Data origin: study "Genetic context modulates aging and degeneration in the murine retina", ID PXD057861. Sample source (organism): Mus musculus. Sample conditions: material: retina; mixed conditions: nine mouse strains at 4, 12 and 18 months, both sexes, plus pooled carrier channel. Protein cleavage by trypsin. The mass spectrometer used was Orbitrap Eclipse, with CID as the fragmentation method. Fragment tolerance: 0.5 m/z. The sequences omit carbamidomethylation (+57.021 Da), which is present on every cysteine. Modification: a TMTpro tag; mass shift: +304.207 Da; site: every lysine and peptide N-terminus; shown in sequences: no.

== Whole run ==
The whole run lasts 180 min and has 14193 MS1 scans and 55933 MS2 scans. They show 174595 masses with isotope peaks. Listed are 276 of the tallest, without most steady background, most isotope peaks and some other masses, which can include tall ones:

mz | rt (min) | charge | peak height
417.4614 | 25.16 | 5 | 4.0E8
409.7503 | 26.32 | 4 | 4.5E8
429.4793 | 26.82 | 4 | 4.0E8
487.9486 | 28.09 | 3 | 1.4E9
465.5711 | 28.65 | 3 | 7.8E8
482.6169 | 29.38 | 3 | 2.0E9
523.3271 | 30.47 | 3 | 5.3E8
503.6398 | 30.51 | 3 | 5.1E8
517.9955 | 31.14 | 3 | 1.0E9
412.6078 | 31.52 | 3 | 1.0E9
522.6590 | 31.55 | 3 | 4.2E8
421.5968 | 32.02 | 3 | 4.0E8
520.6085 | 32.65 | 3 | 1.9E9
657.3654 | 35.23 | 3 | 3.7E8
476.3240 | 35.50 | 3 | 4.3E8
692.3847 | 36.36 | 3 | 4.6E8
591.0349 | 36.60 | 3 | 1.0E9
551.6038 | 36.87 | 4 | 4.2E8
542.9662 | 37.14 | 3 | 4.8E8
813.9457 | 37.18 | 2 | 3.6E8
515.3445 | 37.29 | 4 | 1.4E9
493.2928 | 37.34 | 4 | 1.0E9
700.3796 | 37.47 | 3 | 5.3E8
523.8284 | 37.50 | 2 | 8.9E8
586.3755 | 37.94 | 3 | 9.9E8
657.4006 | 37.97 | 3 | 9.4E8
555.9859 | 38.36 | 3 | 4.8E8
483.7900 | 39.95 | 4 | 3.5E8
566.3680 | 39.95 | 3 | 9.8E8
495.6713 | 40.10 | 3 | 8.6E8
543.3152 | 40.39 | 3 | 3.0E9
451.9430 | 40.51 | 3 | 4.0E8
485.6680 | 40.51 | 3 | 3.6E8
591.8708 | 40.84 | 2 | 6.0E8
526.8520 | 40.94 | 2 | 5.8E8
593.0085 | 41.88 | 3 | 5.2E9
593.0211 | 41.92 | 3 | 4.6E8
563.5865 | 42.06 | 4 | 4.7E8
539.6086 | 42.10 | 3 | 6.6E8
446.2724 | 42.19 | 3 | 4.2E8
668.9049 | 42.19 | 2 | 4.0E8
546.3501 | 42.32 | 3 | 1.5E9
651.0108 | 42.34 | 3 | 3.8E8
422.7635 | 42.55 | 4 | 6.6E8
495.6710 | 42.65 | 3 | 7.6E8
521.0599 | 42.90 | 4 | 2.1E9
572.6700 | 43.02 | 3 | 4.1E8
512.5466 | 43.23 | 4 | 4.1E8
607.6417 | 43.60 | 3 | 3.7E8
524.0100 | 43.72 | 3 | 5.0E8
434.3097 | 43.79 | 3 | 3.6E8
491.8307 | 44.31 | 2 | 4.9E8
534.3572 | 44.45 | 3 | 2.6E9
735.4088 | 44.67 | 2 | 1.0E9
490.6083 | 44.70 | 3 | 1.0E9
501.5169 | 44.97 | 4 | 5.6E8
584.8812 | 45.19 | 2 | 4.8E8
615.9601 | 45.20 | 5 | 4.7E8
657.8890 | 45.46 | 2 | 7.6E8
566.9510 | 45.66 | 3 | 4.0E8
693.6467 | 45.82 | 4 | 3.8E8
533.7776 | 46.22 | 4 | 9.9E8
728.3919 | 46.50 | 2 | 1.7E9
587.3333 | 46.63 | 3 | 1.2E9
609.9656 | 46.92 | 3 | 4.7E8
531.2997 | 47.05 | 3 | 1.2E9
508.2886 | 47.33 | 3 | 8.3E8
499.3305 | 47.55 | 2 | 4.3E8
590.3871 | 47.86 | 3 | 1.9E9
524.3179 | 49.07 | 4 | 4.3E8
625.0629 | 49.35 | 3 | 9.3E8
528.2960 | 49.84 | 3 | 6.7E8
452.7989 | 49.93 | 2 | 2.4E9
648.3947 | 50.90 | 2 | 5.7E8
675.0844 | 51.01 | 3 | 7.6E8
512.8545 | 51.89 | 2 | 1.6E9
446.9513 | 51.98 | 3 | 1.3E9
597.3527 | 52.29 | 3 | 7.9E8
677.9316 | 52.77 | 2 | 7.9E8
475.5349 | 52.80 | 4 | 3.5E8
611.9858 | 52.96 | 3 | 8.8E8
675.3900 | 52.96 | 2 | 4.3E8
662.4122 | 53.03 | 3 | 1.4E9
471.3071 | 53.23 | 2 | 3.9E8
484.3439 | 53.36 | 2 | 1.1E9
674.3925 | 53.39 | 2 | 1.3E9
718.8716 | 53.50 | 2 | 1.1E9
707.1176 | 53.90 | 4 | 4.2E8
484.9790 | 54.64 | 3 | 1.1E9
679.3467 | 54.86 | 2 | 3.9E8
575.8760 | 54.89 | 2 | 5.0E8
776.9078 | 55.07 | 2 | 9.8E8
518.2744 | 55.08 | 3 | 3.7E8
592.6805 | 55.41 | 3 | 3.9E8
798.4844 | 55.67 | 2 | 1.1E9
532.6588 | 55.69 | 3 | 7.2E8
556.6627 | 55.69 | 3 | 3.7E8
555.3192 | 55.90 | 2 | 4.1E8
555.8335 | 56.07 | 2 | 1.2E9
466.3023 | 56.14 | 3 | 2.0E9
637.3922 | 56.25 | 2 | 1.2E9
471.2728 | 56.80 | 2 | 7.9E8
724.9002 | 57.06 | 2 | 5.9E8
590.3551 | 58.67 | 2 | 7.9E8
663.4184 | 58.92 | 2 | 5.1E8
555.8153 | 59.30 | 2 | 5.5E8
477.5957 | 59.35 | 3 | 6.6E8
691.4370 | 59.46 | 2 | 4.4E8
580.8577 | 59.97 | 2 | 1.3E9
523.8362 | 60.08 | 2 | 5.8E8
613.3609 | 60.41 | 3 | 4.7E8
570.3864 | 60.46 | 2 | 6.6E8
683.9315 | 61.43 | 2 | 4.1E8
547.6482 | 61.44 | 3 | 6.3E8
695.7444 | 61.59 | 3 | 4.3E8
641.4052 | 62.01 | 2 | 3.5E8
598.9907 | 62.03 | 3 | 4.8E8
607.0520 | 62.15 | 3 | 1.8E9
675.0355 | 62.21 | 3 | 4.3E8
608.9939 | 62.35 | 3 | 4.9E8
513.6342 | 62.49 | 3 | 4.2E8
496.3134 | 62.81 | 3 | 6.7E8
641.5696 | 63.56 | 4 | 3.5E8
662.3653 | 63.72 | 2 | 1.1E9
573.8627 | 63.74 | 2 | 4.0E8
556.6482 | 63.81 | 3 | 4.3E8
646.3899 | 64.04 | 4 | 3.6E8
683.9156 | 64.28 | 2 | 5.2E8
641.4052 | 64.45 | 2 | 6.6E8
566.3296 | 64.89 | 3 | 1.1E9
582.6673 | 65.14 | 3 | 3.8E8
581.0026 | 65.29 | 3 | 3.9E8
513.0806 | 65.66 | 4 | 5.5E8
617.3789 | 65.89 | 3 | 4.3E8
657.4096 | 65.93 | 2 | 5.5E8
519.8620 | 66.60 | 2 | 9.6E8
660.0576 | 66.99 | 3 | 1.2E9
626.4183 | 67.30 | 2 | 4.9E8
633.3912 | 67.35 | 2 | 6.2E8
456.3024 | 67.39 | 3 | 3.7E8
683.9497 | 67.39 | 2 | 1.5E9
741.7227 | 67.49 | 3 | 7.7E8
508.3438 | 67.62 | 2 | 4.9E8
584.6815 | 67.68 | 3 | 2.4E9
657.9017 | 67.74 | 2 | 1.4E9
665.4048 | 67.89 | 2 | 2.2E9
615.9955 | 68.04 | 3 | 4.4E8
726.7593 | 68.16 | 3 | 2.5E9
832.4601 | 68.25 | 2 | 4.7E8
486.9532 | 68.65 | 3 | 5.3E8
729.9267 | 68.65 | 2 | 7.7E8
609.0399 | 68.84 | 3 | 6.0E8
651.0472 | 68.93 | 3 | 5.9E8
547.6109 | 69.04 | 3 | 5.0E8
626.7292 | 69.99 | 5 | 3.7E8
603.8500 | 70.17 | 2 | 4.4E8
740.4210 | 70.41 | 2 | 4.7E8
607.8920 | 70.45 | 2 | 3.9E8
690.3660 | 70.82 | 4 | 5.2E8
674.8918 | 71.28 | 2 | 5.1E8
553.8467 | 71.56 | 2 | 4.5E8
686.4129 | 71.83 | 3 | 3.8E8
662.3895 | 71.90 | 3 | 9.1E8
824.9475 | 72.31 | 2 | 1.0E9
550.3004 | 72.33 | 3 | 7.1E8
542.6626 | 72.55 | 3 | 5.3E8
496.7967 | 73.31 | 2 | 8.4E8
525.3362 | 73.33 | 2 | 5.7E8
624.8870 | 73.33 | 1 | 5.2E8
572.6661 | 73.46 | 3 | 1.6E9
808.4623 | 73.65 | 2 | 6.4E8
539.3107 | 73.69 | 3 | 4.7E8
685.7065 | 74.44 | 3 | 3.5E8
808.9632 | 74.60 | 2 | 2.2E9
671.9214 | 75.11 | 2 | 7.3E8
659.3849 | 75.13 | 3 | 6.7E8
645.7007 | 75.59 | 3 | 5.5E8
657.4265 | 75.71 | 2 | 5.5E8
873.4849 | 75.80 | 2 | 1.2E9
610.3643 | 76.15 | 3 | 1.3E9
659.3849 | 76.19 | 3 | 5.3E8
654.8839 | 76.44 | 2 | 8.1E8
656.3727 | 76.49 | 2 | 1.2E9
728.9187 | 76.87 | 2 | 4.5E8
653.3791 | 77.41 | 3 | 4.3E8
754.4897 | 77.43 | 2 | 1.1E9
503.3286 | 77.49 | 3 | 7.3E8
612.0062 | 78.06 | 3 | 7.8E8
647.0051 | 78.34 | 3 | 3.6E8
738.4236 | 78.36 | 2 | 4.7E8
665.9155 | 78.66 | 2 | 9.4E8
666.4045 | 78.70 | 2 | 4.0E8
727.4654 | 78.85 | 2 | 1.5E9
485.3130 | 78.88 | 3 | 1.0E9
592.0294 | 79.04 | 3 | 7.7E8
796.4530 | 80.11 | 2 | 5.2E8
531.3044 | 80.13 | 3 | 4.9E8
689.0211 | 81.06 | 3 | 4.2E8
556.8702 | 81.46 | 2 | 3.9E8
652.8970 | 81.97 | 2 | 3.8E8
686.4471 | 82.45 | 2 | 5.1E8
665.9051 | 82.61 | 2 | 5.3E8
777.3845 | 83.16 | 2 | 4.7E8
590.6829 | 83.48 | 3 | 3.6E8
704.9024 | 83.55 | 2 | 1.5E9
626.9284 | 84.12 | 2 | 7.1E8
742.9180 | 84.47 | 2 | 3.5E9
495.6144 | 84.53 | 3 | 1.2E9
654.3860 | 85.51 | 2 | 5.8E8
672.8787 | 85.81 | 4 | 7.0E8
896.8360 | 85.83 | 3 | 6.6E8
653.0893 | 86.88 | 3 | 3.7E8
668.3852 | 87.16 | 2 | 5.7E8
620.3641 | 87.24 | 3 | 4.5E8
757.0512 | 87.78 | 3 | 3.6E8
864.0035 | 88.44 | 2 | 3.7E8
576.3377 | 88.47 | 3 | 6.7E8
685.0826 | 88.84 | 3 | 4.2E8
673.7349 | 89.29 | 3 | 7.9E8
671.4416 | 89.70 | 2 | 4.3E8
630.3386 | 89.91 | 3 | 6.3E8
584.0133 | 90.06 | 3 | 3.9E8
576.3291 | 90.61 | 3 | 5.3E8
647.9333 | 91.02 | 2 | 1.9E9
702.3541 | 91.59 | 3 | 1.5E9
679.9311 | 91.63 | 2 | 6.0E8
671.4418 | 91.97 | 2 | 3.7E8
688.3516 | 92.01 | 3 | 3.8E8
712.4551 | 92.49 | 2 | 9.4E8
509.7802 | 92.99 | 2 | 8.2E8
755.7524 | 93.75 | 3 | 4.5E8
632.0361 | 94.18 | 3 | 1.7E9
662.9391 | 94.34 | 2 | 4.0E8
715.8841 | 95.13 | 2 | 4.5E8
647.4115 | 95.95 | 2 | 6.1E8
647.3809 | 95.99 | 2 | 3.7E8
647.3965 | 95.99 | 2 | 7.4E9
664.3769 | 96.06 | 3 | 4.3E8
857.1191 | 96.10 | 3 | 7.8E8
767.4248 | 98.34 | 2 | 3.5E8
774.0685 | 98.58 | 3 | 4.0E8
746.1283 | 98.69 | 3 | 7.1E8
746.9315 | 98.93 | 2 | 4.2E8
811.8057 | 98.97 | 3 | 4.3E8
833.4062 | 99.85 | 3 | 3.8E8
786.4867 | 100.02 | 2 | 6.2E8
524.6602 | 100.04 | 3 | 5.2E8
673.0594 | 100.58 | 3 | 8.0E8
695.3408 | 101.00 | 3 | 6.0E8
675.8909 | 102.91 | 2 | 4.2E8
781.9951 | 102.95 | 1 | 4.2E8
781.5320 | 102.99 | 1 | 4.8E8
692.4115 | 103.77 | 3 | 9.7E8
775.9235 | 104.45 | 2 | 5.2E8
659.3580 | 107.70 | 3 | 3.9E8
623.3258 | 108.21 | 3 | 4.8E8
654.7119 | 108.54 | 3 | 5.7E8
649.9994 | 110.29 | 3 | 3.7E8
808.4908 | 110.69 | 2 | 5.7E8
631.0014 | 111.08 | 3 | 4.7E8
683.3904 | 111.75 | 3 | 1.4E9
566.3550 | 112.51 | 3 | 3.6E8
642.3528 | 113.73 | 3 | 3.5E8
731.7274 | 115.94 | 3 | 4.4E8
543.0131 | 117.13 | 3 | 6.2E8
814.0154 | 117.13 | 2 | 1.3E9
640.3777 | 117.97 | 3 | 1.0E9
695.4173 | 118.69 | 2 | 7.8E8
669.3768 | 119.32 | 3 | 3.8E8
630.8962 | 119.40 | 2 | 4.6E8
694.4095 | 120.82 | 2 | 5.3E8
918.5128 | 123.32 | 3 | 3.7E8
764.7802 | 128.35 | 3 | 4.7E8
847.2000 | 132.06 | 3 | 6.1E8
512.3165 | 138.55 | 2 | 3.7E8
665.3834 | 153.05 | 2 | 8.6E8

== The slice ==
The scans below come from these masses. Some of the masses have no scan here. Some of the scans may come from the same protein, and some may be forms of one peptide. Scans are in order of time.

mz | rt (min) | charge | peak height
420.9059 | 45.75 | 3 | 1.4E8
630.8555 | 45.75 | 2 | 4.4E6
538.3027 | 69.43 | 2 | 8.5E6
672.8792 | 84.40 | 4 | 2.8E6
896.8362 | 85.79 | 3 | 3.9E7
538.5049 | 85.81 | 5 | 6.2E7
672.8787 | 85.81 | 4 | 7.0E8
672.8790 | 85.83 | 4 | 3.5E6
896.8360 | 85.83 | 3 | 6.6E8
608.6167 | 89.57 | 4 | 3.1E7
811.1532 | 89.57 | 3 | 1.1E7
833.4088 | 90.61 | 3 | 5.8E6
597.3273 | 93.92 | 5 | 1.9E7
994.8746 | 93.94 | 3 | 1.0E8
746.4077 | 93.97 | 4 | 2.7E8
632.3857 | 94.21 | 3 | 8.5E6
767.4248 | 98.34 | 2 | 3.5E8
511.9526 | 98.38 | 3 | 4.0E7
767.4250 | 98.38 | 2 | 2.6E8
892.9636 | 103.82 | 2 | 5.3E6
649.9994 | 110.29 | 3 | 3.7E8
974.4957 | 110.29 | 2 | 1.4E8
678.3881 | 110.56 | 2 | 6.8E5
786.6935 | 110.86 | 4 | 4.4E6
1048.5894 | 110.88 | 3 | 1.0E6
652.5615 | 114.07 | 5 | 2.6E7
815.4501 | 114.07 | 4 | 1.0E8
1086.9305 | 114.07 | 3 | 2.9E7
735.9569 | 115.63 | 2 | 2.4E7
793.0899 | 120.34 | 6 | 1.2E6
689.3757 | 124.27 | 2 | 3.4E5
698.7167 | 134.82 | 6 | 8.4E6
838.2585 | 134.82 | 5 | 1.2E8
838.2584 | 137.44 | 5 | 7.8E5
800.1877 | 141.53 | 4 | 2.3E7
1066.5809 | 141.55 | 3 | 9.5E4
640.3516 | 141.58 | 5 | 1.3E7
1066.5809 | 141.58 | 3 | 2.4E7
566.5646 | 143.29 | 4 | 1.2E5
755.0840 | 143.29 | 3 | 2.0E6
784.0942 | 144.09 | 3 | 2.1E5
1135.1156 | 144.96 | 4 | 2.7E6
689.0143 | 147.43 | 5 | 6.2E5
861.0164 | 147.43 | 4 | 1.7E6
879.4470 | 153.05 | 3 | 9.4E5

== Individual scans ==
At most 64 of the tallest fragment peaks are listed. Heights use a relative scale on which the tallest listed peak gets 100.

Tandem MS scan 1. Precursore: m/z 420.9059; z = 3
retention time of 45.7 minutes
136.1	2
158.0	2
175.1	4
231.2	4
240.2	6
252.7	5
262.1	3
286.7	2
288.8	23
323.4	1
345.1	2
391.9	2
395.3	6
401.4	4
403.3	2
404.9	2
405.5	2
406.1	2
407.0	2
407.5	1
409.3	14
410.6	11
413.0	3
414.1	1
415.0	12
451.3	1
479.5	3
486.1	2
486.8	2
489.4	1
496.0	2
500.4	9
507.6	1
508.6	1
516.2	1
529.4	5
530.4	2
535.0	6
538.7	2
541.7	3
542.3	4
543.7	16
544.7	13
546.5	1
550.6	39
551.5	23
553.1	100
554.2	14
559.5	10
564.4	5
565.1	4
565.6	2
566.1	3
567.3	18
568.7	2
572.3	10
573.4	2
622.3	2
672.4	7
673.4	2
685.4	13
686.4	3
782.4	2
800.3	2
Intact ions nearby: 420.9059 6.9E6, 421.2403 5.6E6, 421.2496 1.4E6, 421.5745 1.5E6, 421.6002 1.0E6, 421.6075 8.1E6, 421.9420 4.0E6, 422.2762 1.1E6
Candidate: RDLYFSR
Conf.: 99%
Fragment assignments: 136.1 -> immonium Y, 175.1 -> y1, 262.1 -> y2, 288.8 -> b2 2+, 409.3 -> y3, 415.0 -> precursor-H2O 3+, 500.4 -> b5 2+, 543.7 -> b6 2+, 559.5 -> b2-NH3, 572.3 -> y4, 573.4 -> y4 13C, 685.4 -> y5, 686.4 -> y5 13C, 800.3 -> y6

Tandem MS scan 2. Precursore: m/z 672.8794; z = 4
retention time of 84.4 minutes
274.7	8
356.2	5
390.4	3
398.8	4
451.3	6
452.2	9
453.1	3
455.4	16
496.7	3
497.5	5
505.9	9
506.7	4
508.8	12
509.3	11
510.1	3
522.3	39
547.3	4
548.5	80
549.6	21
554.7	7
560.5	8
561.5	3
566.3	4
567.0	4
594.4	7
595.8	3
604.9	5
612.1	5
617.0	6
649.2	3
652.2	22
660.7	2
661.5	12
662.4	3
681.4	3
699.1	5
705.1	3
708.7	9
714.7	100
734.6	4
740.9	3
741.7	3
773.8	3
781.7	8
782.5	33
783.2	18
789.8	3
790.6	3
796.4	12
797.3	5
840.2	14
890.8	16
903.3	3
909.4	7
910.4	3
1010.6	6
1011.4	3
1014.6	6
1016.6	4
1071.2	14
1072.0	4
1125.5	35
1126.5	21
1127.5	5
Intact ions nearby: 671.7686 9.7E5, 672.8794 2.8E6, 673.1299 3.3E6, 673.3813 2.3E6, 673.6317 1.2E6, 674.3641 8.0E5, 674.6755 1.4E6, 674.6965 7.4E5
Candidate: AFASDITDPEEDKIPK
Conf.: 99%
Fragment assignments: 274.7 -> y2 2+, 451.3 -> y1, 455.4 -> b6 2+, 505.9 -> b7 2+, 522.3 -> y8 3+, 548.5 -> y2, 549.6 -> y2 13C, 560.5 -> y9 3+, 566.3 -> a3, 594.4 -> b3, 661.5 -> y3, 662.4 -> y3 13C, 681.4 -> b4, 740.9 -> b11 2+, 782.5 -> y8 2+, 796.4 -> b5, 797.3 -> b5 13C, 840.2 -> y9 2+, 890.8 -> y10 2+, 909.4 -> b6, 910.4 -> b6 13C, 1010.6 -> b7, 1011.4 -> b7 13C, 1014.6 -> b13 2+, 1071.2 -> b14 2+, 1125.5 -> b8, 1126.5 -> b8 13C

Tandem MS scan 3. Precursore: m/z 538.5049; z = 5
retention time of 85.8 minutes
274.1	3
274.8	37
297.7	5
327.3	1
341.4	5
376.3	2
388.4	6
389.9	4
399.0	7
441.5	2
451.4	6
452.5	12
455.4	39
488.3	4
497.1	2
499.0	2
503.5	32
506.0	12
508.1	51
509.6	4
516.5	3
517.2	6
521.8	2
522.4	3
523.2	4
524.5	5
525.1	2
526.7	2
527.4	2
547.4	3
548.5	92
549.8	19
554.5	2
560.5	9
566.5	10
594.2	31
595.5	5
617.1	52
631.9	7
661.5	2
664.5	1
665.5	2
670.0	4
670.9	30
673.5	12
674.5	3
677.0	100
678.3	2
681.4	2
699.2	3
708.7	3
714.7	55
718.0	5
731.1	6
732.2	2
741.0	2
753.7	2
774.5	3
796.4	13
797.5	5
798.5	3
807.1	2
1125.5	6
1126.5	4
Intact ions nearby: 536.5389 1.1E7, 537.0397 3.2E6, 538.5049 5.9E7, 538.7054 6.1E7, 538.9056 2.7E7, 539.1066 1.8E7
Same neutral mass as scan 2, in a different charge state. Recurring here: that scan's b6 2+, b7 2+, b8, b11 2+, y1, y2, y2 2+ and y9 3+.
Candidate: AFASDITDPEEDKIPK
Conf.: 99%
Fragment assignments: 274.8 -> y2 2+, 451.4 -> y1, 455.4 -> b6 2+, 506.0 -> b7 2+, 523.2 -> b2, 547.4 -> y4 2+, 548.5 -> y2, 560.5 -> y9 3+, 566.5 -> a3, 594.2 -> b3 or y10 3+, 741.0 -> b11 2+, 796.4 -> b5, 797.5 -> b5 13C, 1125.5 -> b8, 1126.5 -> b8 13C

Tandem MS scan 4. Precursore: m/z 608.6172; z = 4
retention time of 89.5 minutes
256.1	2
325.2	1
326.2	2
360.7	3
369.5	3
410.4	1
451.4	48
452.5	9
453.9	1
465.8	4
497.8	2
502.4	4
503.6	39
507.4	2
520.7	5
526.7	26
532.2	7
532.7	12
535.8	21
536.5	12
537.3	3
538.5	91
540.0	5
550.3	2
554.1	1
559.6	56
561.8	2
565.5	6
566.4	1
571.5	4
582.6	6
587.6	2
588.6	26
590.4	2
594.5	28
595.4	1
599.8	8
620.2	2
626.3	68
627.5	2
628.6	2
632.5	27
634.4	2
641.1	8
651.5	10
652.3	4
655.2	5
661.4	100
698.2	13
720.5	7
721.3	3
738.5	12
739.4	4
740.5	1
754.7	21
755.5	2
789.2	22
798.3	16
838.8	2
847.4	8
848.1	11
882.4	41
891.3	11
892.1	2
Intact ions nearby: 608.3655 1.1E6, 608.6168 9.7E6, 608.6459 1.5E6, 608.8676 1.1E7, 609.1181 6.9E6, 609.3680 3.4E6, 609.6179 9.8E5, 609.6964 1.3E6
Candidate: MSDKPLNLSVSLSK
Conf.: 99%
Fragment assignments: 326.2 -> y3 2+, 451.4 -> y1, 452.5 -> y1 13C, 535.8 -> b4 2+, 538.5 -> y2, 634.4 -> y3-NH3, 641.1 -> b6 2+, 651.5 -> y3, 652.3 -> y3 13C, 698.2 -> b7 2+, 720.5 -> y4-H2O, 721.3 -> y4-H2O 13C, 738.5 -> y4, 739.4 -> y4 13C, 754.7 -> b8 2+, 789.2 -> b9-H2O 2+, 798.3 -> b9 2+, 891.3 -> b11 2+

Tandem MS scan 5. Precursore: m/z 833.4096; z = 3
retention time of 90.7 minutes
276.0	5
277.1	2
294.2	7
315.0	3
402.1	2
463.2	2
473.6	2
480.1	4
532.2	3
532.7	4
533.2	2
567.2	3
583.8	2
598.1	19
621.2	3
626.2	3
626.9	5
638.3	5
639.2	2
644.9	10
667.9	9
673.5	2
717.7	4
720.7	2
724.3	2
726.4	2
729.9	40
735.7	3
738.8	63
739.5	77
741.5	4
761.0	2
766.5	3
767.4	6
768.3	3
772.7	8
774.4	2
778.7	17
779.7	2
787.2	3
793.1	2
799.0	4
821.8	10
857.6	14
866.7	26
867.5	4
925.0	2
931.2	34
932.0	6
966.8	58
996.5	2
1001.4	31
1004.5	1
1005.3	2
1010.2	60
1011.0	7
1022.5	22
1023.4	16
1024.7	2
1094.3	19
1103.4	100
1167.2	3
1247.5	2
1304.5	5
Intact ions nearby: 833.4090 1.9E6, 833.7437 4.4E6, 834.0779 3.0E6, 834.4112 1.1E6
Candidate: VQHAPPEMGPQPSAEASWQF
Conf.: 99%
Fragment assignments: 294.2 -> y2, 480.1 -> y3, 567.2 -> y4, 598.1 -> b8 2+, 621.2 -> y5-NH3, 638.3 -> y5, 639.2 -> y5 13C, 729.9 -> b11-H2O 2+, 738.8 -> b11 2+, 767.4 -> y6, 768.3 -> y6 13C, 778.7 -> b12-H2O 2+, 821.8 -> b13-H2O 2+, 857.6 -> b14-H2O 2+, 866.7 -> b14 2+, 931.2 -> b15 2+, 966.8 -> b16 2+, 1010.2 -> b17 2+, 1022.5 -> y9, 1023.4 -> y9 13C, 1094.3 -> b18-H2O 2+, 1103.4 -> b18 2+, 1167.2 -> b19 2+, 1247.5 -> y11, 1304.5 -> y12

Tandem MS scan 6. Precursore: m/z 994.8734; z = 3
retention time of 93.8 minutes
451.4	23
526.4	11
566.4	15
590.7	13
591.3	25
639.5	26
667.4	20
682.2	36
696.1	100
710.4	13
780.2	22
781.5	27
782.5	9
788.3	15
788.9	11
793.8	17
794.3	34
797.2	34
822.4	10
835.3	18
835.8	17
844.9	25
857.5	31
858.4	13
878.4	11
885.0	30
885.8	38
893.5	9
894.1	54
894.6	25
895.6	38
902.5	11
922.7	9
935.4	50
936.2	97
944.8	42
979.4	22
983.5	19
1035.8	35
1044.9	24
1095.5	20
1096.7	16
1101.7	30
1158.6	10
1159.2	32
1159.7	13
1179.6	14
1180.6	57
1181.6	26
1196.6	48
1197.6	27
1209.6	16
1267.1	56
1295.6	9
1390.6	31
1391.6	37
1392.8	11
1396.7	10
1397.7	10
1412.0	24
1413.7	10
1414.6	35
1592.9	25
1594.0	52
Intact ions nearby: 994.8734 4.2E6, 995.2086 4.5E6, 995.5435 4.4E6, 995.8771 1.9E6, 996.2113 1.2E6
Candidate: EIYFHGEPIPVTVTVTNNTDK
Conf.: 99%
Fragment assignments: 451.4 -> y1, 526.4 -> b6 2+, 566.4 -> y2, 639.5 -> b8 2+, 667.4 -> y3, 696.1 -> b9 2+, 710.4 -> b3, 781.5 -> y4, 782.5 -> y4 13C, 794.3 -> b11 2+, 797.2 -> y12 2+, 857.5 -> b4, 858.4 -> b4 13C, 878.4 -> y5-NH3, 885.0 -> b13-H2O 2+, 894.1 -> b13 2+, 895.6 -> y5, 902.5 -> y14 2+, 944.8 -> b14 2+, 979.4 -> y6-NH3, 1035.8 -> b16-H2O 2+, 1044.9 -> b16 2+, 1095.5 -> y7, 1101.7 -> b17 2+, 1158.6 -> b18 2+, 1179.6 -> y8-NH3, 1180.6 -> b7, 1181.6 -> b7 13C, 1196.6 -> y8, 1197.6 -> y8 13C, 1209.6 -> b19 2+ or y19-H2O 2+, 1267.1 -> b20 2+, 1295.6 -> y9, 1390.6 -> b9, 1396.7 -> y10, 1397.7 -> y10 13C, 1592.9 -> y12

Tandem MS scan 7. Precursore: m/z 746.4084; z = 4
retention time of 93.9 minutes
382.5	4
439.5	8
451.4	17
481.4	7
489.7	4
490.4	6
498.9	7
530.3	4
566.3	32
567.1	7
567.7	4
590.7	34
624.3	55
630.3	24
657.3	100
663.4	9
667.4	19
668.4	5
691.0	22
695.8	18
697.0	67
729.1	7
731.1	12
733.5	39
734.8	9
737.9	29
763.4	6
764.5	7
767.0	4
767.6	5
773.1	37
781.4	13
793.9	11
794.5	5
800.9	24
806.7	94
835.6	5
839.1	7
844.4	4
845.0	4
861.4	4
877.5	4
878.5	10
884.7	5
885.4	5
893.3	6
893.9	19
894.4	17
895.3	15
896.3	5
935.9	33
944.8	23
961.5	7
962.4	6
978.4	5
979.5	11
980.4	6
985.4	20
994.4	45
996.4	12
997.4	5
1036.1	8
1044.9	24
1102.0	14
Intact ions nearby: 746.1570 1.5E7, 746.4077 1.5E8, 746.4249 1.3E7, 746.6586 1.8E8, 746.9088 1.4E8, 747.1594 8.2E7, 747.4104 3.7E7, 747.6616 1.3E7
Same neutral mass as scan 6, at another charge and at about the same time. The peaks in common include scan 6's b13 2+, b14 2+, b16 2+, b17 2+, y1, y2, y3 and y4.
Candidate: EIYFHGEPIPVTVTVTNNTDK
Conf.: 99%
Fragment assignments: 451.4 -> y1, 498.9 -> y6 2+, 566.3 -> y2, 590.7 -> b7 2+, 667.4 -> y3, 668.4 -> y3 13C, 695.8 -> b9 2+, 763.4 -> y4-H2O, 764.5 -> y4-NH3, 781.4 -> y4, 793.9 -> b11 2+, 877.5 -> y5-H2O, 878.5 -> y5-NH3, 893.9 -> b13 2+, 944.8 -> b14 2+, 979.5 -> y6-NH3, 980.4 -> y6-NH3 13C, 994.4 -> b5 or b15 2+, 996.4 -> y6, 997.4 -> y6 13C, 1044.9 -> b16 2+, 1102.0 -> b17 2+

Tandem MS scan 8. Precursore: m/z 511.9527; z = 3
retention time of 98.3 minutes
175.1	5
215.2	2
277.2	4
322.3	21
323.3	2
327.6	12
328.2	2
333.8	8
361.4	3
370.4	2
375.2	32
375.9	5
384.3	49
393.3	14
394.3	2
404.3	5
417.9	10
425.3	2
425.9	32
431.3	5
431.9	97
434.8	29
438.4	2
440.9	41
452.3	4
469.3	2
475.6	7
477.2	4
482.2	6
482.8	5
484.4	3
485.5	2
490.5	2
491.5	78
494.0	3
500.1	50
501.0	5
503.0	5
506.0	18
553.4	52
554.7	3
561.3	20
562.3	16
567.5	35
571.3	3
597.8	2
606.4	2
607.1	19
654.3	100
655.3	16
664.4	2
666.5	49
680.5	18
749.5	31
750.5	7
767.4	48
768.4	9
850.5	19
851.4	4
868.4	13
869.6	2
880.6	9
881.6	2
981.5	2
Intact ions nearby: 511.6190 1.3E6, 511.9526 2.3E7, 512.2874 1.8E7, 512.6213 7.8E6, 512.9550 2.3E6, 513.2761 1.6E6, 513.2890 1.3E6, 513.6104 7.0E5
Candidate: VYVTLTCAFR
Conf.: 99%
Fragment assignments: 175.1 -> y1, 277.2 -> y4 2+, 322.3 -> y2, 327.6 -> y5 2+, 375.2 -> y3-H2O or y6-H2O 2+, 384.3 -> y6 2+, 393.3 -> y3, 394.3 -> y3 13C, 404.3 -> b1, 431.9 -> b5-H2O 2+, 434.8 -> y7 2+, 440.9 -> b5 2+, 484.4 -> y8 2+, 491.5 -> b6 2+, 506.0 -> precursor-H2O 3+, 553.4 -> y4, 567.5 -> b2, 571.3 -> b7 2+, 607.1 -> b8 2+, 654.3 -> y5, 655.3 -> y5 13C, 666.5 -> b3, 680.5 -> b9 2+, 749.5 -> b4-H2O, 750.5 -> b4-H2O 13C, 767.4 -> y6 or b4, 850.5 -> y7-H2O, 851.4 -> y7-H2O 13C, 868.4 -> y7, 869.6 -> y7 13C, 880.6 -> b5, 881.6 -> b5 13C, 981.5 -> b6

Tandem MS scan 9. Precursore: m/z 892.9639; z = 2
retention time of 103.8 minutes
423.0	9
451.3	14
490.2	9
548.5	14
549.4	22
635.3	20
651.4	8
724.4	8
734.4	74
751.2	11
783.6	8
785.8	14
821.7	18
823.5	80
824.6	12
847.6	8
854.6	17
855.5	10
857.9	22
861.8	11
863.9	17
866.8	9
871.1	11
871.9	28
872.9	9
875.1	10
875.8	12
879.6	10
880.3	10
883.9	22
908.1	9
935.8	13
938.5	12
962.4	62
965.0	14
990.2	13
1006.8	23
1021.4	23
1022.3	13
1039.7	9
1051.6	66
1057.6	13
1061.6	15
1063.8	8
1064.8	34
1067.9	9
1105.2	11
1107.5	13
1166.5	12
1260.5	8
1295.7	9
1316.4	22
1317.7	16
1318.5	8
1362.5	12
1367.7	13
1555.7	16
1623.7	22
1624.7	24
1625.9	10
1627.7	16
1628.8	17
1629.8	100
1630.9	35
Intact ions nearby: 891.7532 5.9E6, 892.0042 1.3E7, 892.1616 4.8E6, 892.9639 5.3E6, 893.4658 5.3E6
Candidate: GQEDIDVMGLTFR
Conf.: 99%
Fragment assignments: 490.2 -> b2, 724.4 -> y6, 734.4 -> b4, 823.5 -> y7, 824.6 -> y7 13C, 847.6 -> b5, 883.9 -> precursor-H2O 2+, 938.5 -> y8, 962.4 -> b6, 1051.6 -> y9, 1061.6 -> b7, 1295.7 -> y11

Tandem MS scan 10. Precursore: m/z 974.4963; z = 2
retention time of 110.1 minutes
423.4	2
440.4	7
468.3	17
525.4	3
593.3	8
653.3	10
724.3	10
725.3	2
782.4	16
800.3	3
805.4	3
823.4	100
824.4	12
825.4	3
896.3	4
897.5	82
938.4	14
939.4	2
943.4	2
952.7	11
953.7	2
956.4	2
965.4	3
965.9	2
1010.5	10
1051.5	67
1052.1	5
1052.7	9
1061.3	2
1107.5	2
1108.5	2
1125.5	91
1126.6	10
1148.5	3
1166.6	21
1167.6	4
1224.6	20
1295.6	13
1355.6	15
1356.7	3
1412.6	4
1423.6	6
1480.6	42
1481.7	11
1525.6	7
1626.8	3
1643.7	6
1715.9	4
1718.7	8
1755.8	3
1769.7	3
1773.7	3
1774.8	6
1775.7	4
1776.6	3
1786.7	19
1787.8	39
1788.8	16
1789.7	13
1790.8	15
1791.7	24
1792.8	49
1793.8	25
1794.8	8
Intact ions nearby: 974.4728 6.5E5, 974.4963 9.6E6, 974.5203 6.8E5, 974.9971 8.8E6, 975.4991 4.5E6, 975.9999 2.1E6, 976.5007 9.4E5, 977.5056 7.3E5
Relative to scan 9, the neutral mass is about 163.06 Da heavier. Recurring here: scan 9's y6, y7, y8, y9 and y11. Moved by the same mass: scan 9's b2 to 653.3 (b3 here), b4 to 897.5 (b5 here), b5 to 1010.5 (b6 here), b6 to 1125.5 (b7 here), b7 to 1224.6 (b8 here).
Candidate: YGQEDIDVMGLTFR
Conf.: 99%
Fragment assignments: 423.4 -> y3, 440.4 -> a1, 468.3 -> b1, 525.4 -> b2, 593.3 -> y5, 653.3 -> b3, 724.3 -> y6, 725.3 -> y6 13C, 782.4 -> b4, 805.4 -> y7-H2O, 823.4 -> y7, 824.4 -> y7 13C, 897.5 -> b5, 938.4 -> y8, 939.4 -> y8 13C, 965.4 -> precursor-H2O 2+, 1010.5 -> b6, 1051.5 -> y9, 1107.5 -> b7-H2O, 1125.5 -> b7, 1126.6 -> b7 13C, 1148.5 -> y10-H2O, 1166.6 -> y10, 1167.6 -> y10 13C, 1224.6 -> b8, 1295.6 -> y11, 1355.6 -> b9, 1356.7 -> b9 13C, 1412.6 -> b10, 1423.6 -> y12, 1480.6 -> y13, 1481.7 -> y13 13C, 1525.6 -> b11, 1626.8 -> b12, 1755.8 -> b13-H2O

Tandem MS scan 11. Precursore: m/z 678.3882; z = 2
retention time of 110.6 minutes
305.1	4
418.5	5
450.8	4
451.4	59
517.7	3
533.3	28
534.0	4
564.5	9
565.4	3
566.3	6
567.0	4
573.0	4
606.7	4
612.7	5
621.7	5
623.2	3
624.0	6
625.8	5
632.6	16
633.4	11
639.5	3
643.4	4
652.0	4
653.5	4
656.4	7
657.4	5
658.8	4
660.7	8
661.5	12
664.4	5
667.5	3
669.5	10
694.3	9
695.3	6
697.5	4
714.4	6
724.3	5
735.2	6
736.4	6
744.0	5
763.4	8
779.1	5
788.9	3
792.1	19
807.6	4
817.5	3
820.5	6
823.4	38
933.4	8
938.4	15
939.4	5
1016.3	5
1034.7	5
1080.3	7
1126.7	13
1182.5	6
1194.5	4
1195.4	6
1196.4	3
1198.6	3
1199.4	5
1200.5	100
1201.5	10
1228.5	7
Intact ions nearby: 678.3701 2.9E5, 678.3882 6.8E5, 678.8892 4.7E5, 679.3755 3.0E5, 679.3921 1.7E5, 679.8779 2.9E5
Relative to scan 9, the neutral mass is about 429.15 Da lighter. Shared peaks include scan 9's y6, y7 and y8. Moved by the same mass: scan 9's b6 to 533.3 (b2 here).
Candidate: IDVMGLTFR
Conf.: 99%
Fragment assignments: 305.1 -> y2-NH3, 533.3 -> b2, 669.5 -> precursor-H2O 2+, 724.3 -> y6, 763.4 -> b4, 820.5 -> b5, 823.4 -> y7, 933.4 -> b6, 938.4 -> y8, 939.4 -> y8 13C, 1034.7 -> b7

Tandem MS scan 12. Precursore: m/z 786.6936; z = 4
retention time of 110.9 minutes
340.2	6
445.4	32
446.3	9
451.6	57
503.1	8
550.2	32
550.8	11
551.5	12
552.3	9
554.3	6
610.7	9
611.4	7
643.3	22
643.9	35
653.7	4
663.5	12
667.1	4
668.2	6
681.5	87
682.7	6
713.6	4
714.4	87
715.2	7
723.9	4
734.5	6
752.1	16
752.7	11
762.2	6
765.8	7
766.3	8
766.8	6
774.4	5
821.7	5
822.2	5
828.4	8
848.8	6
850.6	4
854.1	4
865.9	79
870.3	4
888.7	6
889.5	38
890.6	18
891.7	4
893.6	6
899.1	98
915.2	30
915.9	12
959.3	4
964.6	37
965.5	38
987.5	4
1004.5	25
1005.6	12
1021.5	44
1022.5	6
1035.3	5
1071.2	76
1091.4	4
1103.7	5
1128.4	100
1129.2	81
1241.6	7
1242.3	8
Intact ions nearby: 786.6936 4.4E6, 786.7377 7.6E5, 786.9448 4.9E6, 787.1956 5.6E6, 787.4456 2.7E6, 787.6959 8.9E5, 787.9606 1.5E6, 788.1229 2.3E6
Candidate: YVDHVSQVEPVDGVVLVDPELVK
Conf.: 99%
Fragment assignments: 445.4 -> y5 2+, 451.6 -> y1, 503.1 -> y6 2+ or b6 2+, 550.2 -> y2, 663.5 -> y3, 681.5 -> b9 2+, 774.4 -> y4-H2O, 828.4 -> b12-NH3 2+ or b12-H2O 2+, 865.9 -> b13 2+, 889.5 -> y5, 890.6 -> y5 13C, 915.2 -> b14 2+, 964.6 -> b15 2+, 1004.5 -> y6, 1021.5 -> b16 2+, 1103.7 -> y7, 1128.4 -> b18 2+

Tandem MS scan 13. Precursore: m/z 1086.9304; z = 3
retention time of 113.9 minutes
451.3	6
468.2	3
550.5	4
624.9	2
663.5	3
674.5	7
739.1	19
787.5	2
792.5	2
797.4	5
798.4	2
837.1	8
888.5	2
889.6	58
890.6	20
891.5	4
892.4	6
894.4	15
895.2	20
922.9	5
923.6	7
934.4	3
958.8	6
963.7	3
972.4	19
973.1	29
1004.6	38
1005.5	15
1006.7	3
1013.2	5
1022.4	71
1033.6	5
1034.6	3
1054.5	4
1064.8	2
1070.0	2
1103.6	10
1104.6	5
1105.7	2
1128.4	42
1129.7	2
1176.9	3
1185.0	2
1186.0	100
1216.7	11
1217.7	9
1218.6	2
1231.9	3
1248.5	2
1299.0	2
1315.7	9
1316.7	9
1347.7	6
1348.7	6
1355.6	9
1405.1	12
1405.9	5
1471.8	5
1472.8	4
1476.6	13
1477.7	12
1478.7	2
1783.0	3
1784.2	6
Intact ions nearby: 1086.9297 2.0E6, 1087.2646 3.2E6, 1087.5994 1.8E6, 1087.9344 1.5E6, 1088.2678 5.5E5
Relative to scan 12, this peptide measures about 115.02 Da heavier. Recurring here: that scan's y1, y3, y5, y6 and y7. Shifted by that mass, divided by the ion's charge: scan 12's b9 2+ to 739.1 (b10 2+ here), b14 2+ to 972.4 (b15 2+ here), b15 2+ to 1022.4 (b16 2+ here), b18 2+ to 1186.0 (b19 2+ here).
Candidate: DYVDHVSQVEPVDGVVLVDPELVK
Conf.: 99%
Fragment assignments: 451.3 -> y1, 624.9 -> b8 2+, 663.5 -> y3, 674.5 -> b9 2+, 739.1 -> b10 2+, 787.5 -> b11 2+, 792.5 -> y4, 797.4 -> b4, 798.4 -> b4 13C, 837.1 -> b12 2+, 889.6 -> y5, 890.6 -> y5 13C, 894.4 -> b13 2+, 922.9 -> b14 2+, 934.4 -> b5, 972.4 -> b15 2+, 1004.6 -> y6, 1022.4 -> b16 2+, 1033.6 -> b6, 1034.6 -> b6 13C, 1103.6 -> y7, 1128.4 -> b18 2+, 1186.0 -> b19 2+, 1216.7 -> y8, 1217.7 -> y8 13C, 1231.9 -> y20 2+, 1248.5 -> b8, 1315.7 -> y9, 1316.7 -> y9 13C, 1347.7 -> b9, 1348.7 -> b9 13C, 1355.6 -> b22 2+, 1405.1 -> b23 2+, 1471.8 -> y11, 1472.8 -> y11 13C, 1476.6 -> b10, 1477.7 -> b10 13C, 1783.0 -> y14

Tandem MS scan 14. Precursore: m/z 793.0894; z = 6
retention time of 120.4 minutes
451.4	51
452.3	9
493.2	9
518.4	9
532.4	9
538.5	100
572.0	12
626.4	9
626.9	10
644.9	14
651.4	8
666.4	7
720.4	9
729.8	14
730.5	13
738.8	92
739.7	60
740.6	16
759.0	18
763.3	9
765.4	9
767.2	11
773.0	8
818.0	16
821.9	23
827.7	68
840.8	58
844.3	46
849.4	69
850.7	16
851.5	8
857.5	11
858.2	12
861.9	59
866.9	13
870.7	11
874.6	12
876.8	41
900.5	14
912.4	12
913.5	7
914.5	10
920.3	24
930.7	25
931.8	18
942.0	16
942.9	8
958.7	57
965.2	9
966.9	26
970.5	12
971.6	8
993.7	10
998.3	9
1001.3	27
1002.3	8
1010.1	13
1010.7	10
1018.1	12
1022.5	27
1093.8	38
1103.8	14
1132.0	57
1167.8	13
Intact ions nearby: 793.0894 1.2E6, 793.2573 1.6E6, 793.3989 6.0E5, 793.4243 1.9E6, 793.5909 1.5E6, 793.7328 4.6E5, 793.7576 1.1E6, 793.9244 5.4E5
Relative to scan 4, this peptide measures about 2322.05 Da heavier. The peaks in common include that scan's y1, y2 and y4.
Candidate: VQHAPPEMGPQPSAEASWQFFMSDKPLNLSVSLSK
Conf.: 90%
Fragment assignments: 451.4 -> y1, 452.3 -> y1 13C, 532.4 -> b2 or b7 2+, 538.5 -> y2, 738.8 -> y4, 966.9 -> b16 2+, 1010.1 -> b17 2+, 1132.0 -> b25 3+

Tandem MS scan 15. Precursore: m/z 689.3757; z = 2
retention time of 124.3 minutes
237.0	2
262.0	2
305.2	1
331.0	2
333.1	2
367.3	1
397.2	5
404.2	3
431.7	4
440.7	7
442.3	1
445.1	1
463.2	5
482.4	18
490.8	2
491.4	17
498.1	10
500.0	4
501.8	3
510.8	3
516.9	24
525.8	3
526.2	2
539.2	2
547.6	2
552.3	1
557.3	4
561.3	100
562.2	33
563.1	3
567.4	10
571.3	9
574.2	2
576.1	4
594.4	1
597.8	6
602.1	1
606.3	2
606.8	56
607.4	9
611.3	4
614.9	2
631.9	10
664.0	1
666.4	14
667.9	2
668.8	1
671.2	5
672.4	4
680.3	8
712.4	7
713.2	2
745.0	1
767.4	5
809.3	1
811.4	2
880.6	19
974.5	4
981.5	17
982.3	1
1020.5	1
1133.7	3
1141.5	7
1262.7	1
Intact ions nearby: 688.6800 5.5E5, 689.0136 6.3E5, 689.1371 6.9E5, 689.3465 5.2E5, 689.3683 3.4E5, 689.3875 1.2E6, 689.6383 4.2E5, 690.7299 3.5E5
Against scan 8, this peptide measures about 156.10 Da lighter. The peaks in common include that scan's b1, b2, b3, b5 and b6. Shifted by that mass: that scan's y4 to 397.2 (y3 here), y5 to 498.1 (y4 here), y7 to 712.4 (y6 here).
Candidate: VYVTLTCAF
Conf.: 99%
Fragment assignments: 397.2 -> y3, 404.2 -> b1, 498.1 -> y4, 539.2 -> a2, 567.4 -> b2, 611.3 -> y5, 666.4 -> b3, 680.3 -> precursor-H2O 2+, 712.4 -> y6, 713.2 -> y6 13C, 767.4 -> b4, 880.6 -> b5, 974.5 -> y8, 981.5 -> b6, 982.3 -> b6 13C, 1141.5 -> b7

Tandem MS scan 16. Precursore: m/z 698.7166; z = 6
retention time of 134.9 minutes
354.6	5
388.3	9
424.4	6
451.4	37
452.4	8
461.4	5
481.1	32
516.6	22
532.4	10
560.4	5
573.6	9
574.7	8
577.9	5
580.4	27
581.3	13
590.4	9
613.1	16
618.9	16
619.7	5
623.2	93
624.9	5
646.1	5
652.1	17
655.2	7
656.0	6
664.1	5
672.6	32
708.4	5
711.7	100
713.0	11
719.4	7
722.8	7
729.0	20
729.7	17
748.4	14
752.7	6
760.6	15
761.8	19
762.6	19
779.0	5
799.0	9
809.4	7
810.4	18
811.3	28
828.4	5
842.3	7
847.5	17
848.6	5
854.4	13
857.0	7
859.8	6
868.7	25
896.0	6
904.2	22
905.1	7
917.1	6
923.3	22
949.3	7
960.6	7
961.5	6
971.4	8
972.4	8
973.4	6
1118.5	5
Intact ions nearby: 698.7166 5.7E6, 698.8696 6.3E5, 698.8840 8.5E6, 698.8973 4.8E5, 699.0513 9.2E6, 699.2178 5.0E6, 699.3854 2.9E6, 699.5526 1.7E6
Candidate: VSVEQIANVVLYSSDYYVKPVASEETQEK
Conf.: 99%
Fragment assignments: 451.4 -> y1, 452.4 -> y1 13C, 481.1 -> b6 2+, 577.9 -> y7 2+, 580.4 -> y2, 581.3 -> y2 13C, 590.4 -> b3, 623.2 -> b9 2+, 672.6 -> b10 2+, 708.4 -> y3, 711.7 -> y10 2+, 719.4 -> b4, 760.6 -> y14 3+, 799.0 -> y15 3+, 809.4 -> y4, 847.5 -> b5, 848.6 -> b5 13C, 960.6 -> b6

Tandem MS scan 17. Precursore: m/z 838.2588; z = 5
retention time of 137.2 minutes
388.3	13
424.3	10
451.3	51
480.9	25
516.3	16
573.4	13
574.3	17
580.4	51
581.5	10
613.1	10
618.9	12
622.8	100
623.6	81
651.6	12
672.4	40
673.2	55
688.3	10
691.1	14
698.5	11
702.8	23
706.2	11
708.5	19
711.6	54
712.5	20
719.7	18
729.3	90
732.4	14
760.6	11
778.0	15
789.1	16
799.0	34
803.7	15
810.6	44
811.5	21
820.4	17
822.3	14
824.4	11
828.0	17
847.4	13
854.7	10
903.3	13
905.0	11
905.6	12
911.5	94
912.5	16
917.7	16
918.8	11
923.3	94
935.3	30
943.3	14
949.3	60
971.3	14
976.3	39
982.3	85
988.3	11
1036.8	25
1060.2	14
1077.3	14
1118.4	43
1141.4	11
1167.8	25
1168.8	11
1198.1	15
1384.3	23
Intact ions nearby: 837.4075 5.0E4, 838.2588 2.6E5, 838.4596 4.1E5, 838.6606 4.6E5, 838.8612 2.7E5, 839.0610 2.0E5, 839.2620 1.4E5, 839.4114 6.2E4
The same neutral mass as scan 16, at another charge, but 2 min later. Shared peaks include scan 16's b5, y1, y2, y3, y10 2+, y14 3+ and y15 3+.
Candidate: VSVEQIANVVLYSSDYYVKPVASEETQEK
Conf.: 99%
Fragment assignments: 451.3 -> y1, 580.4 -> y2, 581.5 -> y2 13C, 708.5 -> y3, 711.6 -> y10 2+, 760.6 -> y14 3+, 799.0 -> y15 3+, 810.6 -> b12 2+, 828.0 -> y16 3+, 847.4 -> b5, 911.5 -> y18 3+, 949.3 -> y19 3+, 982.3 -> y20 3+, 1036.8 -> b16 2+, 1118.4 -> b17 2+, 1167.8 -> b18 2+, 1198.1 -> y15 2+

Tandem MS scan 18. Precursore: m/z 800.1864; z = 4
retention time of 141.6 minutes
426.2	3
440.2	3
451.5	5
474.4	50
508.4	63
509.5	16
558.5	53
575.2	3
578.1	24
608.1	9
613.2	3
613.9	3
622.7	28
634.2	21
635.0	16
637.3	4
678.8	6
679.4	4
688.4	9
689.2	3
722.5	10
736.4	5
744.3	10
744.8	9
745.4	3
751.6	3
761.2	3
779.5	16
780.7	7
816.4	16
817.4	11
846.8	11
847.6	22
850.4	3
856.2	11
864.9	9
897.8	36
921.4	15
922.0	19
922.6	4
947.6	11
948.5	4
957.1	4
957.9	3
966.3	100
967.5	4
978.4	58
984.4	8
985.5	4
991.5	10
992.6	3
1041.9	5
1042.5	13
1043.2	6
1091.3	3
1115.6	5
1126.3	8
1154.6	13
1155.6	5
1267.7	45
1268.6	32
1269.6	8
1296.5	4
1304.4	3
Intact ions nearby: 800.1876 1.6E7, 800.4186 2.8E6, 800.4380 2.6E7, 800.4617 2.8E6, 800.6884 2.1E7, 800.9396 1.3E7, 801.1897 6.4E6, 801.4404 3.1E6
Candidate: LLTFPDYLPCSVMLQPAPQDVGK
Conf.: 99%
Fragment assignments: 451.5 -> y1, 474.4 -> y6 2+, 508.4 -> y2, 509.5 -> y2 13C, 558.5 -> y8 2+, 578.1 -> b7 2+, 622.7 -> y9 2+, 722.5 -> y4, 744.3 -> y11 2+, 751.6 -> a4, 779.5 -> b4, 850.4 -> y5, 856.2 -> b12 2+, 922.0 -> b13 2+, 947.6 -> y6, 948.5 -> y6 13C, 966.3 -> y15 2+, 978.4 -> b14 2+, 991.5 -> b6, 992.6 -> b6 13C, 1042.5 -> b15 2+, 1115.6 -> y8, 1126.3 -> b17 2+, 1154.6 -> b7, 1155.6 -> b7 13C, 1267.7 -> b8, 1268.6 -> b8 13C, 1296.5 -> b20 2+

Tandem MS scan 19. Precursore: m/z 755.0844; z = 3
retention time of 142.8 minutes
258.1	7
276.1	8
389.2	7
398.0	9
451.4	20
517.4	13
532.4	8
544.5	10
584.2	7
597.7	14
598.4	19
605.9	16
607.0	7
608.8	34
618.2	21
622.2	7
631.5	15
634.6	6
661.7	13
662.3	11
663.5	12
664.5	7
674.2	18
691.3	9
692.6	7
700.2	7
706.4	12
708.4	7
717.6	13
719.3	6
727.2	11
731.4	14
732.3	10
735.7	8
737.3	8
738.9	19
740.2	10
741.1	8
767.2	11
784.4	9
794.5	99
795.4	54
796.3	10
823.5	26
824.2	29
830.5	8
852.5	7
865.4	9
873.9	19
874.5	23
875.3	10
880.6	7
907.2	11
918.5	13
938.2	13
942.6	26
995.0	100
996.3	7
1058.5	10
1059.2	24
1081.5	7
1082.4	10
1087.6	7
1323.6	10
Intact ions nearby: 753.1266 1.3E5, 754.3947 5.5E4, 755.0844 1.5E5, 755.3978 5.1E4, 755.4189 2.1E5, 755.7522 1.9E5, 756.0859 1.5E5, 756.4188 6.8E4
Candidate: VQVYPPVGAMSVLTQLQE
Conf.: 99%
Fragment assignments: 258.1 -> y2-H2O, 276.1 -> y2, 389.2 -> y3, 517.4 -> y4, 532.4 -> b2, 544.5 -> b7 2+, 608.8 -> b9 2+, 618.2 -> y5, 631.5 -> b3, 674.2 -> b10 2+, 708.4 -> b11-H2O 2+, 717.6 -> b11 2+, 731.4 -> y6, 767.2 -> b12 2+, 794.5 -> b4, 795.4 -> b4 13C, 823.5 -> b13 2+, 830.5 -> y7, 873.9 -> b14 2+, 938.2 -> b15 2+, 995.0 -> b16 2+, 1058.5 -> b17 2+, 1087.6 -> b7

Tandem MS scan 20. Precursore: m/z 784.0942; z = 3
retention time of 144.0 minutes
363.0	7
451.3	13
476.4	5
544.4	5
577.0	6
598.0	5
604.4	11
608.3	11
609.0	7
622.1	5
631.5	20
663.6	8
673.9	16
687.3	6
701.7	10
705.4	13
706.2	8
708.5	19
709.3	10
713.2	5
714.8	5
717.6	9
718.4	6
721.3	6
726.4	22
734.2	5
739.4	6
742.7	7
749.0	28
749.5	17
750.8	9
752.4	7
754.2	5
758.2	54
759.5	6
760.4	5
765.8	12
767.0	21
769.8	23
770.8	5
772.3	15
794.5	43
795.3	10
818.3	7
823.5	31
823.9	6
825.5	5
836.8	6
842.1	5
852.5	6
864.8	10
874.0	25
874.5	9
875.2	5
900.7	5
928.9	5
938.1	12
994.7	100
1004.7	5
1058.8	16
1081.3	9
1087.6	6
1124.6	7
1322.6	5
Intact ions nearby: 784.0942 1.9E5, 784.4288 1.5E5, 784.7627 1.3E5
Compared with scan 19, this peptide measures about 87.03 Da heavier. The peaks in common include that scan's b10 2+, b11 2+, b12 2+, b13 2+, b14 2+, b15 2+, b16 2+ and b17 2+. Shifted by that mass: that scan's y3 to 476.4 (y4 here), y4 to 604.4 (y5 here), y5 to 705.4 (y6 here).
Candidate: VQVYPPVGAMSVLTQLQES
Conf.: 99%
Fragment assignments: 476.4 -> y4, 604.4 -> y5, 608.3 -> b9 2+, 631.5 -> b3, 673.9 -> b10 2+, 705.4 -> y6, 708.5 -> b11-H2O 2+, 717.6 -> b11 2+, 758.2 -> b12-H2O 2+, 767.0 -> b12 2+, 794.5 -> b4, 795.3 -> b4 13C, 823.5 -> b13 2+, 874.0 -> b14 2+, 938.1 -> b15 2+, 994.7 -> b16 2+, 1004.7 -> y9, 1058.8 -> b17 2+, 1087.6 -> b7

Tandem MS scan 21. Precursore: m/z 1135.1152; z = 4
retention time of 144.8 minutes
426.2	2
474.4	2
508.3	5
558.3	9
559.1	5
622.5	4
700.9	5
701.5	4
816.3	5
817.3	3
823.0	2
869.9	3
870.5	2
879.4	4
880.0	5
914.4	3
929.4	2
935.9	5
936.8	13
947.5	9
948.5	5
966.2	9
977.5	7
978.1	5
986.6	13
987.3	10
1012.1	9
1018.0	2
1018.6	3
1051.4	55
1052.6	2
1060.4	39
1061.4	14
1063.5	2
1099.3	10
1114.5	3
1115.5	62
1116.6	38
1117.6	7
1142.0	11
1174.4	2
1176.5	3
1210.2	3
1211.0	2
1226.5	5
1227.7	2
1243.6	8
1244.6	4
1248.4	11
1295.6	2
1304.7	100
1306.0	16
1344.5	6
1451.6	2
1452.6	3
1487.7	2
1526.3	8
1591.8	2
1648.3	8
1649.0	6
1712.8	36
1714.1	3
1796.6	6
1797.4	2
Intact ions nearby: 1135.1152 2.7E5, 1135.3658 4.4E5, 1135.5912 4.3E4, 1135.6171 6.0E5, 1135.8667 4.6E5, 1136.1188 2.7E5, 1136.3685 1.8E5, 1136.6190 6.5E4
Against scan 18, this peptide measures about 1339.72 Da heavier. Recurring here: scan 18's y2, y6, y6 2+, y8, y8 2+, y9 2+ and y15 2+. Shifted by that mass, divided by the ion's charge: scan 18's b14 2+ to 1648.3 (b23 2+ here).
Candidate: KLGDNTYPFLLTFPDYLPCSVMLQPAPQDVGK
Conf.: 90%
Fragment assignments: 474.4 -> y6 2+, 508.3 -> y2, 558.3 -> y8 2+, 622.5 -> y9 2+, 700.9 -> b7 2+, 823.0 -> b9 2+, 929.4 -> y6-H2O, 947.5 -> y6, 948.5 -> y6 13C, 966.2 -> y15 2+, 986.6 -> b12 2+, 1018.6 -> y7, 1060.4 -> b13 2+, 1115.5 -> y8, 1116.6 -> y8 13C, 1210.2 -> y19 2+, 1243.6 -> y9, 1244.6 -> y9 13C, 1304.7 -> b17 2+, 1487.7 -> y11, 1648.3 -> b23 2+

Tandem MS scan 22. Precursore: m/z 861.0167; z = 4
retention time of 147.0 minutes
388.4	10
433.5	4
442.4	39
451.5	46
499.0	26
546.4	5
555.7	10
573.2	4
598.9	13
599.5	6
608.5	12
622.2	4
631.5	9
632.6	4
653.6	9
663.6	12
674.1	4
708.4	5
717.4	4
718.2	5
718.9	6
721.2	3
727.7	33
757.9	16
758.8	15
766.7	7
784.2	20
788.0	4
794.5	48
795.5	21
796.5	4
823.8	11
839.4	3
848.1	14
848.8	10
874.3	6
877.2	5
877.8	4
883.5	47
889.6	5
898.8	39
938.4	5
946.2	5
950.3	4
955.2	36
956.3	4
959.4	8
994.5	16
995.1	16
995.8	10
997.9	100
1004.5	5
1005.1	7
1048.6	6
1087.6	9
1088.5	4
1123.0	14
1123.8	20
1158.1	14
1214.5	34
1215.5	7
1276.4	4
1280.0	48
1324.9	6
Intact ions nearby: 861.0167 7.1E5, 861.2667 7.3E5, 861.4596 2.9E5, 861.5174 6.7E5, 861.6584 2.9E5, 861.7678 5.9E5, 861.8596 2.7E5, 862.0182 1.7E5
Against scan 20, this peptide measures about 1090.78 Da heavier. Shared peaks include scan 20's b3, b4, b7, b9 2+, b11 2+, b13 2+ and b16 2+.
Candidate: VQVYPPVGAMSVLTQLQESLLKK
Conf.: 99%
Fragment assignments: 442.4 -> y2 2+, 451.5 -> y1, 499.0 -> y3 2+, 555.7 -> y4 2+, 598.9 -> y5 2+, 608.5 -> b9 2+, 631.5 -> b3, 632.6 -> b3 13C, 663.6 -> y6 2+, 708.4 -> b11-H2O 2+, 717.4 -> b11 2+, 727.7 -> y7 2+, 757.9 -> b12-H2O 2+, 784.2 -> y8 2+, 794.5 -> b4, 795.5 -> b4 13C, 823.8 -> b13 2+, 848.1 -> y9 2+, 883.5 -> y2, 898.8 -> y10 2+, 955.2 -> y11 2+, 994.5 -> b16 2+, 995.8 -> y12-H2O 2+, 1087.6 -> b7, 1088.5 -> b7 13C, 1123.0 -> b18 2+, 1214.5 -> b20-H2O 2+, 1280.0 -> b21 2+

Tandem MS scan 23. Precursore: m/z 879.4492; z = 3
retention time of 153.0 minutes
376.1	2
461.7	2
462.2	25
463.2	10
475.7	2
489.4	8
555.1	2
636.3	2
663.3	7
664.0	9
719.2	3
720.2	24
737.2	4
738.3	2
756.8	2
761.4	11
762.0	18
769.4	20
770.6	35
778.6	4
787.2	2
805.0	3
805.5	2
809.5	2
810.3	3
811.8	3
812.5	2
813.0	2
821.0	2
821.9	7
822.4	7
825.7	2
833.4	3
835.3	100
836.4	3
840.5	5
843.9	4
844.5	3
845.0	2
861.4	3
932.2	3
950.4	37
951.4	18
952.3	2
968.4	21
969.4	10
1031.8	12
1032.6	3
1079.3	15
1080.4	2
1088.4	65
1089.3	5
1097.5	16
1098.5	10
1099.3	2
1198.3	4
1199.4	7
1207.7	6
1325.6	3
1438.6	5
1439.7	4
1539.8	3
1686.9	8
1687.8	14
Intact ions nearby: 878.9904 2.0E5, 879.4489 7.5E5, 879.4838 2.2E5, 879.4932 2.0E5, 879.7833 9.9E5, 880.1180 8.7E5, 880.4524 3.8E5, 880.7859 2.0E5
Candidate: LGDNTYPFLLTFPDYLPCSV
Conf.: 90%
Fragment assignments: 462.2 -> y4, 463.2 -> y4 13C, 720.2 -> b10 2+, 761.4 -> b11-H2O 2+, 770.6 -> b11 2+, 805.5 -> b5, 835.3 -> b12-H2O 2+ or y7-H2O, 843.9 -> b12 2+, 950.4 -> y8, 968.4 -> b6, 969.4 -> b6 13C, 1031.8 -> b15 2+, 1079.3 -> b16-H2O 2+ or y9-H2O, 1088.4 -> b16 2+, 1097.5 -> y9, 1098.5 -> y9 13C, 1207.7 -> b18-H2O 2+, 1325.6 -> b9, 1438.6 -> b10, 1439.7 -> b10 13C, 1539.8 -> b11, 1686.9 -> b12

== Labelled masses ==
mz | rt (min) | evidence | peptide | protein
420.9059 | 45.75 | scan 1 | RDLYFSR | Sag
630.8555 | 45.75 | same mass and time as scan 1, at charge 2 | RDLYFSR | Sag
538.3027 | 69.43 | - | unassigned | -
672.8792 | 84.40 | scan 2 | AFASDITDPEEDKIPK | Sag
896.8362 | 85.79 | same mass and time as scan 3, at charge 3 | AFASDITDPEEDKIPK | Sag
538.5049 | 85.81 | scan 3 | AFASDITDPEEDKIPK | Sag
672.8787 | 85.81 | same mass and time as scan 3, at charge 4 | AFASDITDPEEDKIPK | Sag
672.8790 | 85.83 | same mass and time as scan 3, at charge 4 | AFASDITDPEEDKIPK | Sag
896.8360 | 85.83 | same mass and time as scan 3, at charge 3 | AFASDITDPEEDKIPK | Sag
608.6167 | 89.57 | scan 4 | MSDKPLNLSVSLSK | Sag
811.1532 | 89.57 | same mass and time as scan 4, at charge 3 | MSDKPLNLSVSLSK | Sag
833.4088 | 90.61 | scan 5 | VQHAPPEMGPQPSAEASWQF | Sag
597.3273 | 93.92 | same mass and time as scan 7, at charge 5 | EIYFHGEPIPVTVTVTNNTDK | Sag
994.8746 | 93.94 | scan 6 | EIYFHGEPIPVTVTVTNNTDK | Sag
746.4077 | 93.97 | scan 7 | EIYFHGEPIPVTVTVTNNTDK | Sag
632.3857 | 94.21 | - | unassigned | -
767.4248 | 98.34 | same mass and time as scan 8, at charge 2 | VYVTLTCAFR | Sag (or a close relative)
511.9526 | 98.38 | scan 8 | VYVTLTCAFR | Sag (or a close relative)
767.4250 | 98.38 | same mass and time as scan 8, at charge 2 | VYVTLTCAFR | Sag (or a close relative)
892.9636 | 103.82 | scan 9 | GQEDIDVMGLTFR | Sag
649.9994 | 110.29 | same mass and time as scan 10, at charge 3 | YGQEDIDVMGLTFR | Sag
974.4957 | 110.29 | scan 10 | YGQEDIDVMGLTFR | Sag
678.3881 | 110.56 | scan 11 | IDVMGLTFR | Sag
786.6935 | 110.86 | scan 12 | YVDHVSQVEPVDGVVLVDPELVK | Sag
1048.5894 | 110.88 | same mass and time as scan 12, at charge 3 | YVDHVSQVEPVDGVVLVDPELVK | Sag
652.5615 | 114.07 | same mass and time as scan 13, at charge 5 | DYVDHVSQVEPVDGVVLVDPELVK | Sag
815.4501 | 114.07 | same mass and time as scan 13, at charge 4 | DYVDHVSQVEPVDGVVLVDPELVK | Sag
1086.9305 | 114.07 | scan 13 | DYVDHVSQVEPVDGVVLVDPELVK | Sag
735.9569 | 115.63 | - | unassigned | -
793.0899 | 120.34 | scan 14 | VQHAPPEMGPQPSAEASWQFFMSDKPLNLSVSLSK | Sag
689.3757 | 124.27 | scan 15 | VYVTLTCAF | Sag (or a close relative)
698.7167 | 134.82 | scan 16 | VSVEQIANVVLYSSDYYVKPVASEETQEK | Sag
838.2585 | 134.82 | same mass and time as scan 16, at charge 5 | VSVEQIANVVLYSSDYYVKPVASEETQEK | Sag
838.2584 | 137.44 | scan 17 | VSVEQIANVVLYSSDYYVKPVASEETQEK | Sag
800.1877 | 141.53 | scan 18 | LLTFPDYLPCSVMLQPAPQDVGK | Sag
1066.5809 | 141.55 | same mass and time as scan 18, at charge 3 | LLTFPDYLPCSVMLQPAPQDVGK | Sag
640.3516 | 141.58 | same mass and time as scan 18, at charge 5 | LLTFPDYLPCSVMLQPAPQDVGK | Sag
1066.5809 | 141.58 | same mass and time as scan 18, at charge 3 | LLTFPDYLPCSVMLQPAPQDVGK | Sag
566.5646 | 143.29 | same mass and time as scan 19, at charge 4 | VQVYPPVGAMSVLTQLQE | Sag
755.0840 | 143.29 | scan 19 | VQVYPPVGAMSVLTQLQE | Sag
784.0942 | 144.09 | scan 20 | VQVYPPVGAMSVLTQLQES | Sag
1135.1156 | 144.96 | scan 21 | KLGDNTYPFLLTFPDYLPCSVMLQPAPQDVGK | Sag
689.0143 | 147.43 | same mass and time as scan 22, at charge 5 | VQVYPPVGAMSVLTQLQESLLKK | Sag
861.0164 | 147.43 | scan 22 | VQVYPPVGAMSVLTQLQESLLKK | Sag
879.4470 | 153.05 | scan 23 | LGDNTYPFLLTFPDYLPCSV | Sag

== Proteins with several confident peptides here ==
- Scans 1, 2, 3, 4, 5, 6, 7, 8, 9, 10, 11, 12, 13, 14, 15, 16, 17, 18, 19, 20, 21, 22 and 23: 20 peptides of S-arrestin (Sag, P20443). These scans cover residues 31-54, 58-142, 152-167, 178-233 and 240-268 of its 403 residues. 2 of the peptides could also come from a close relative.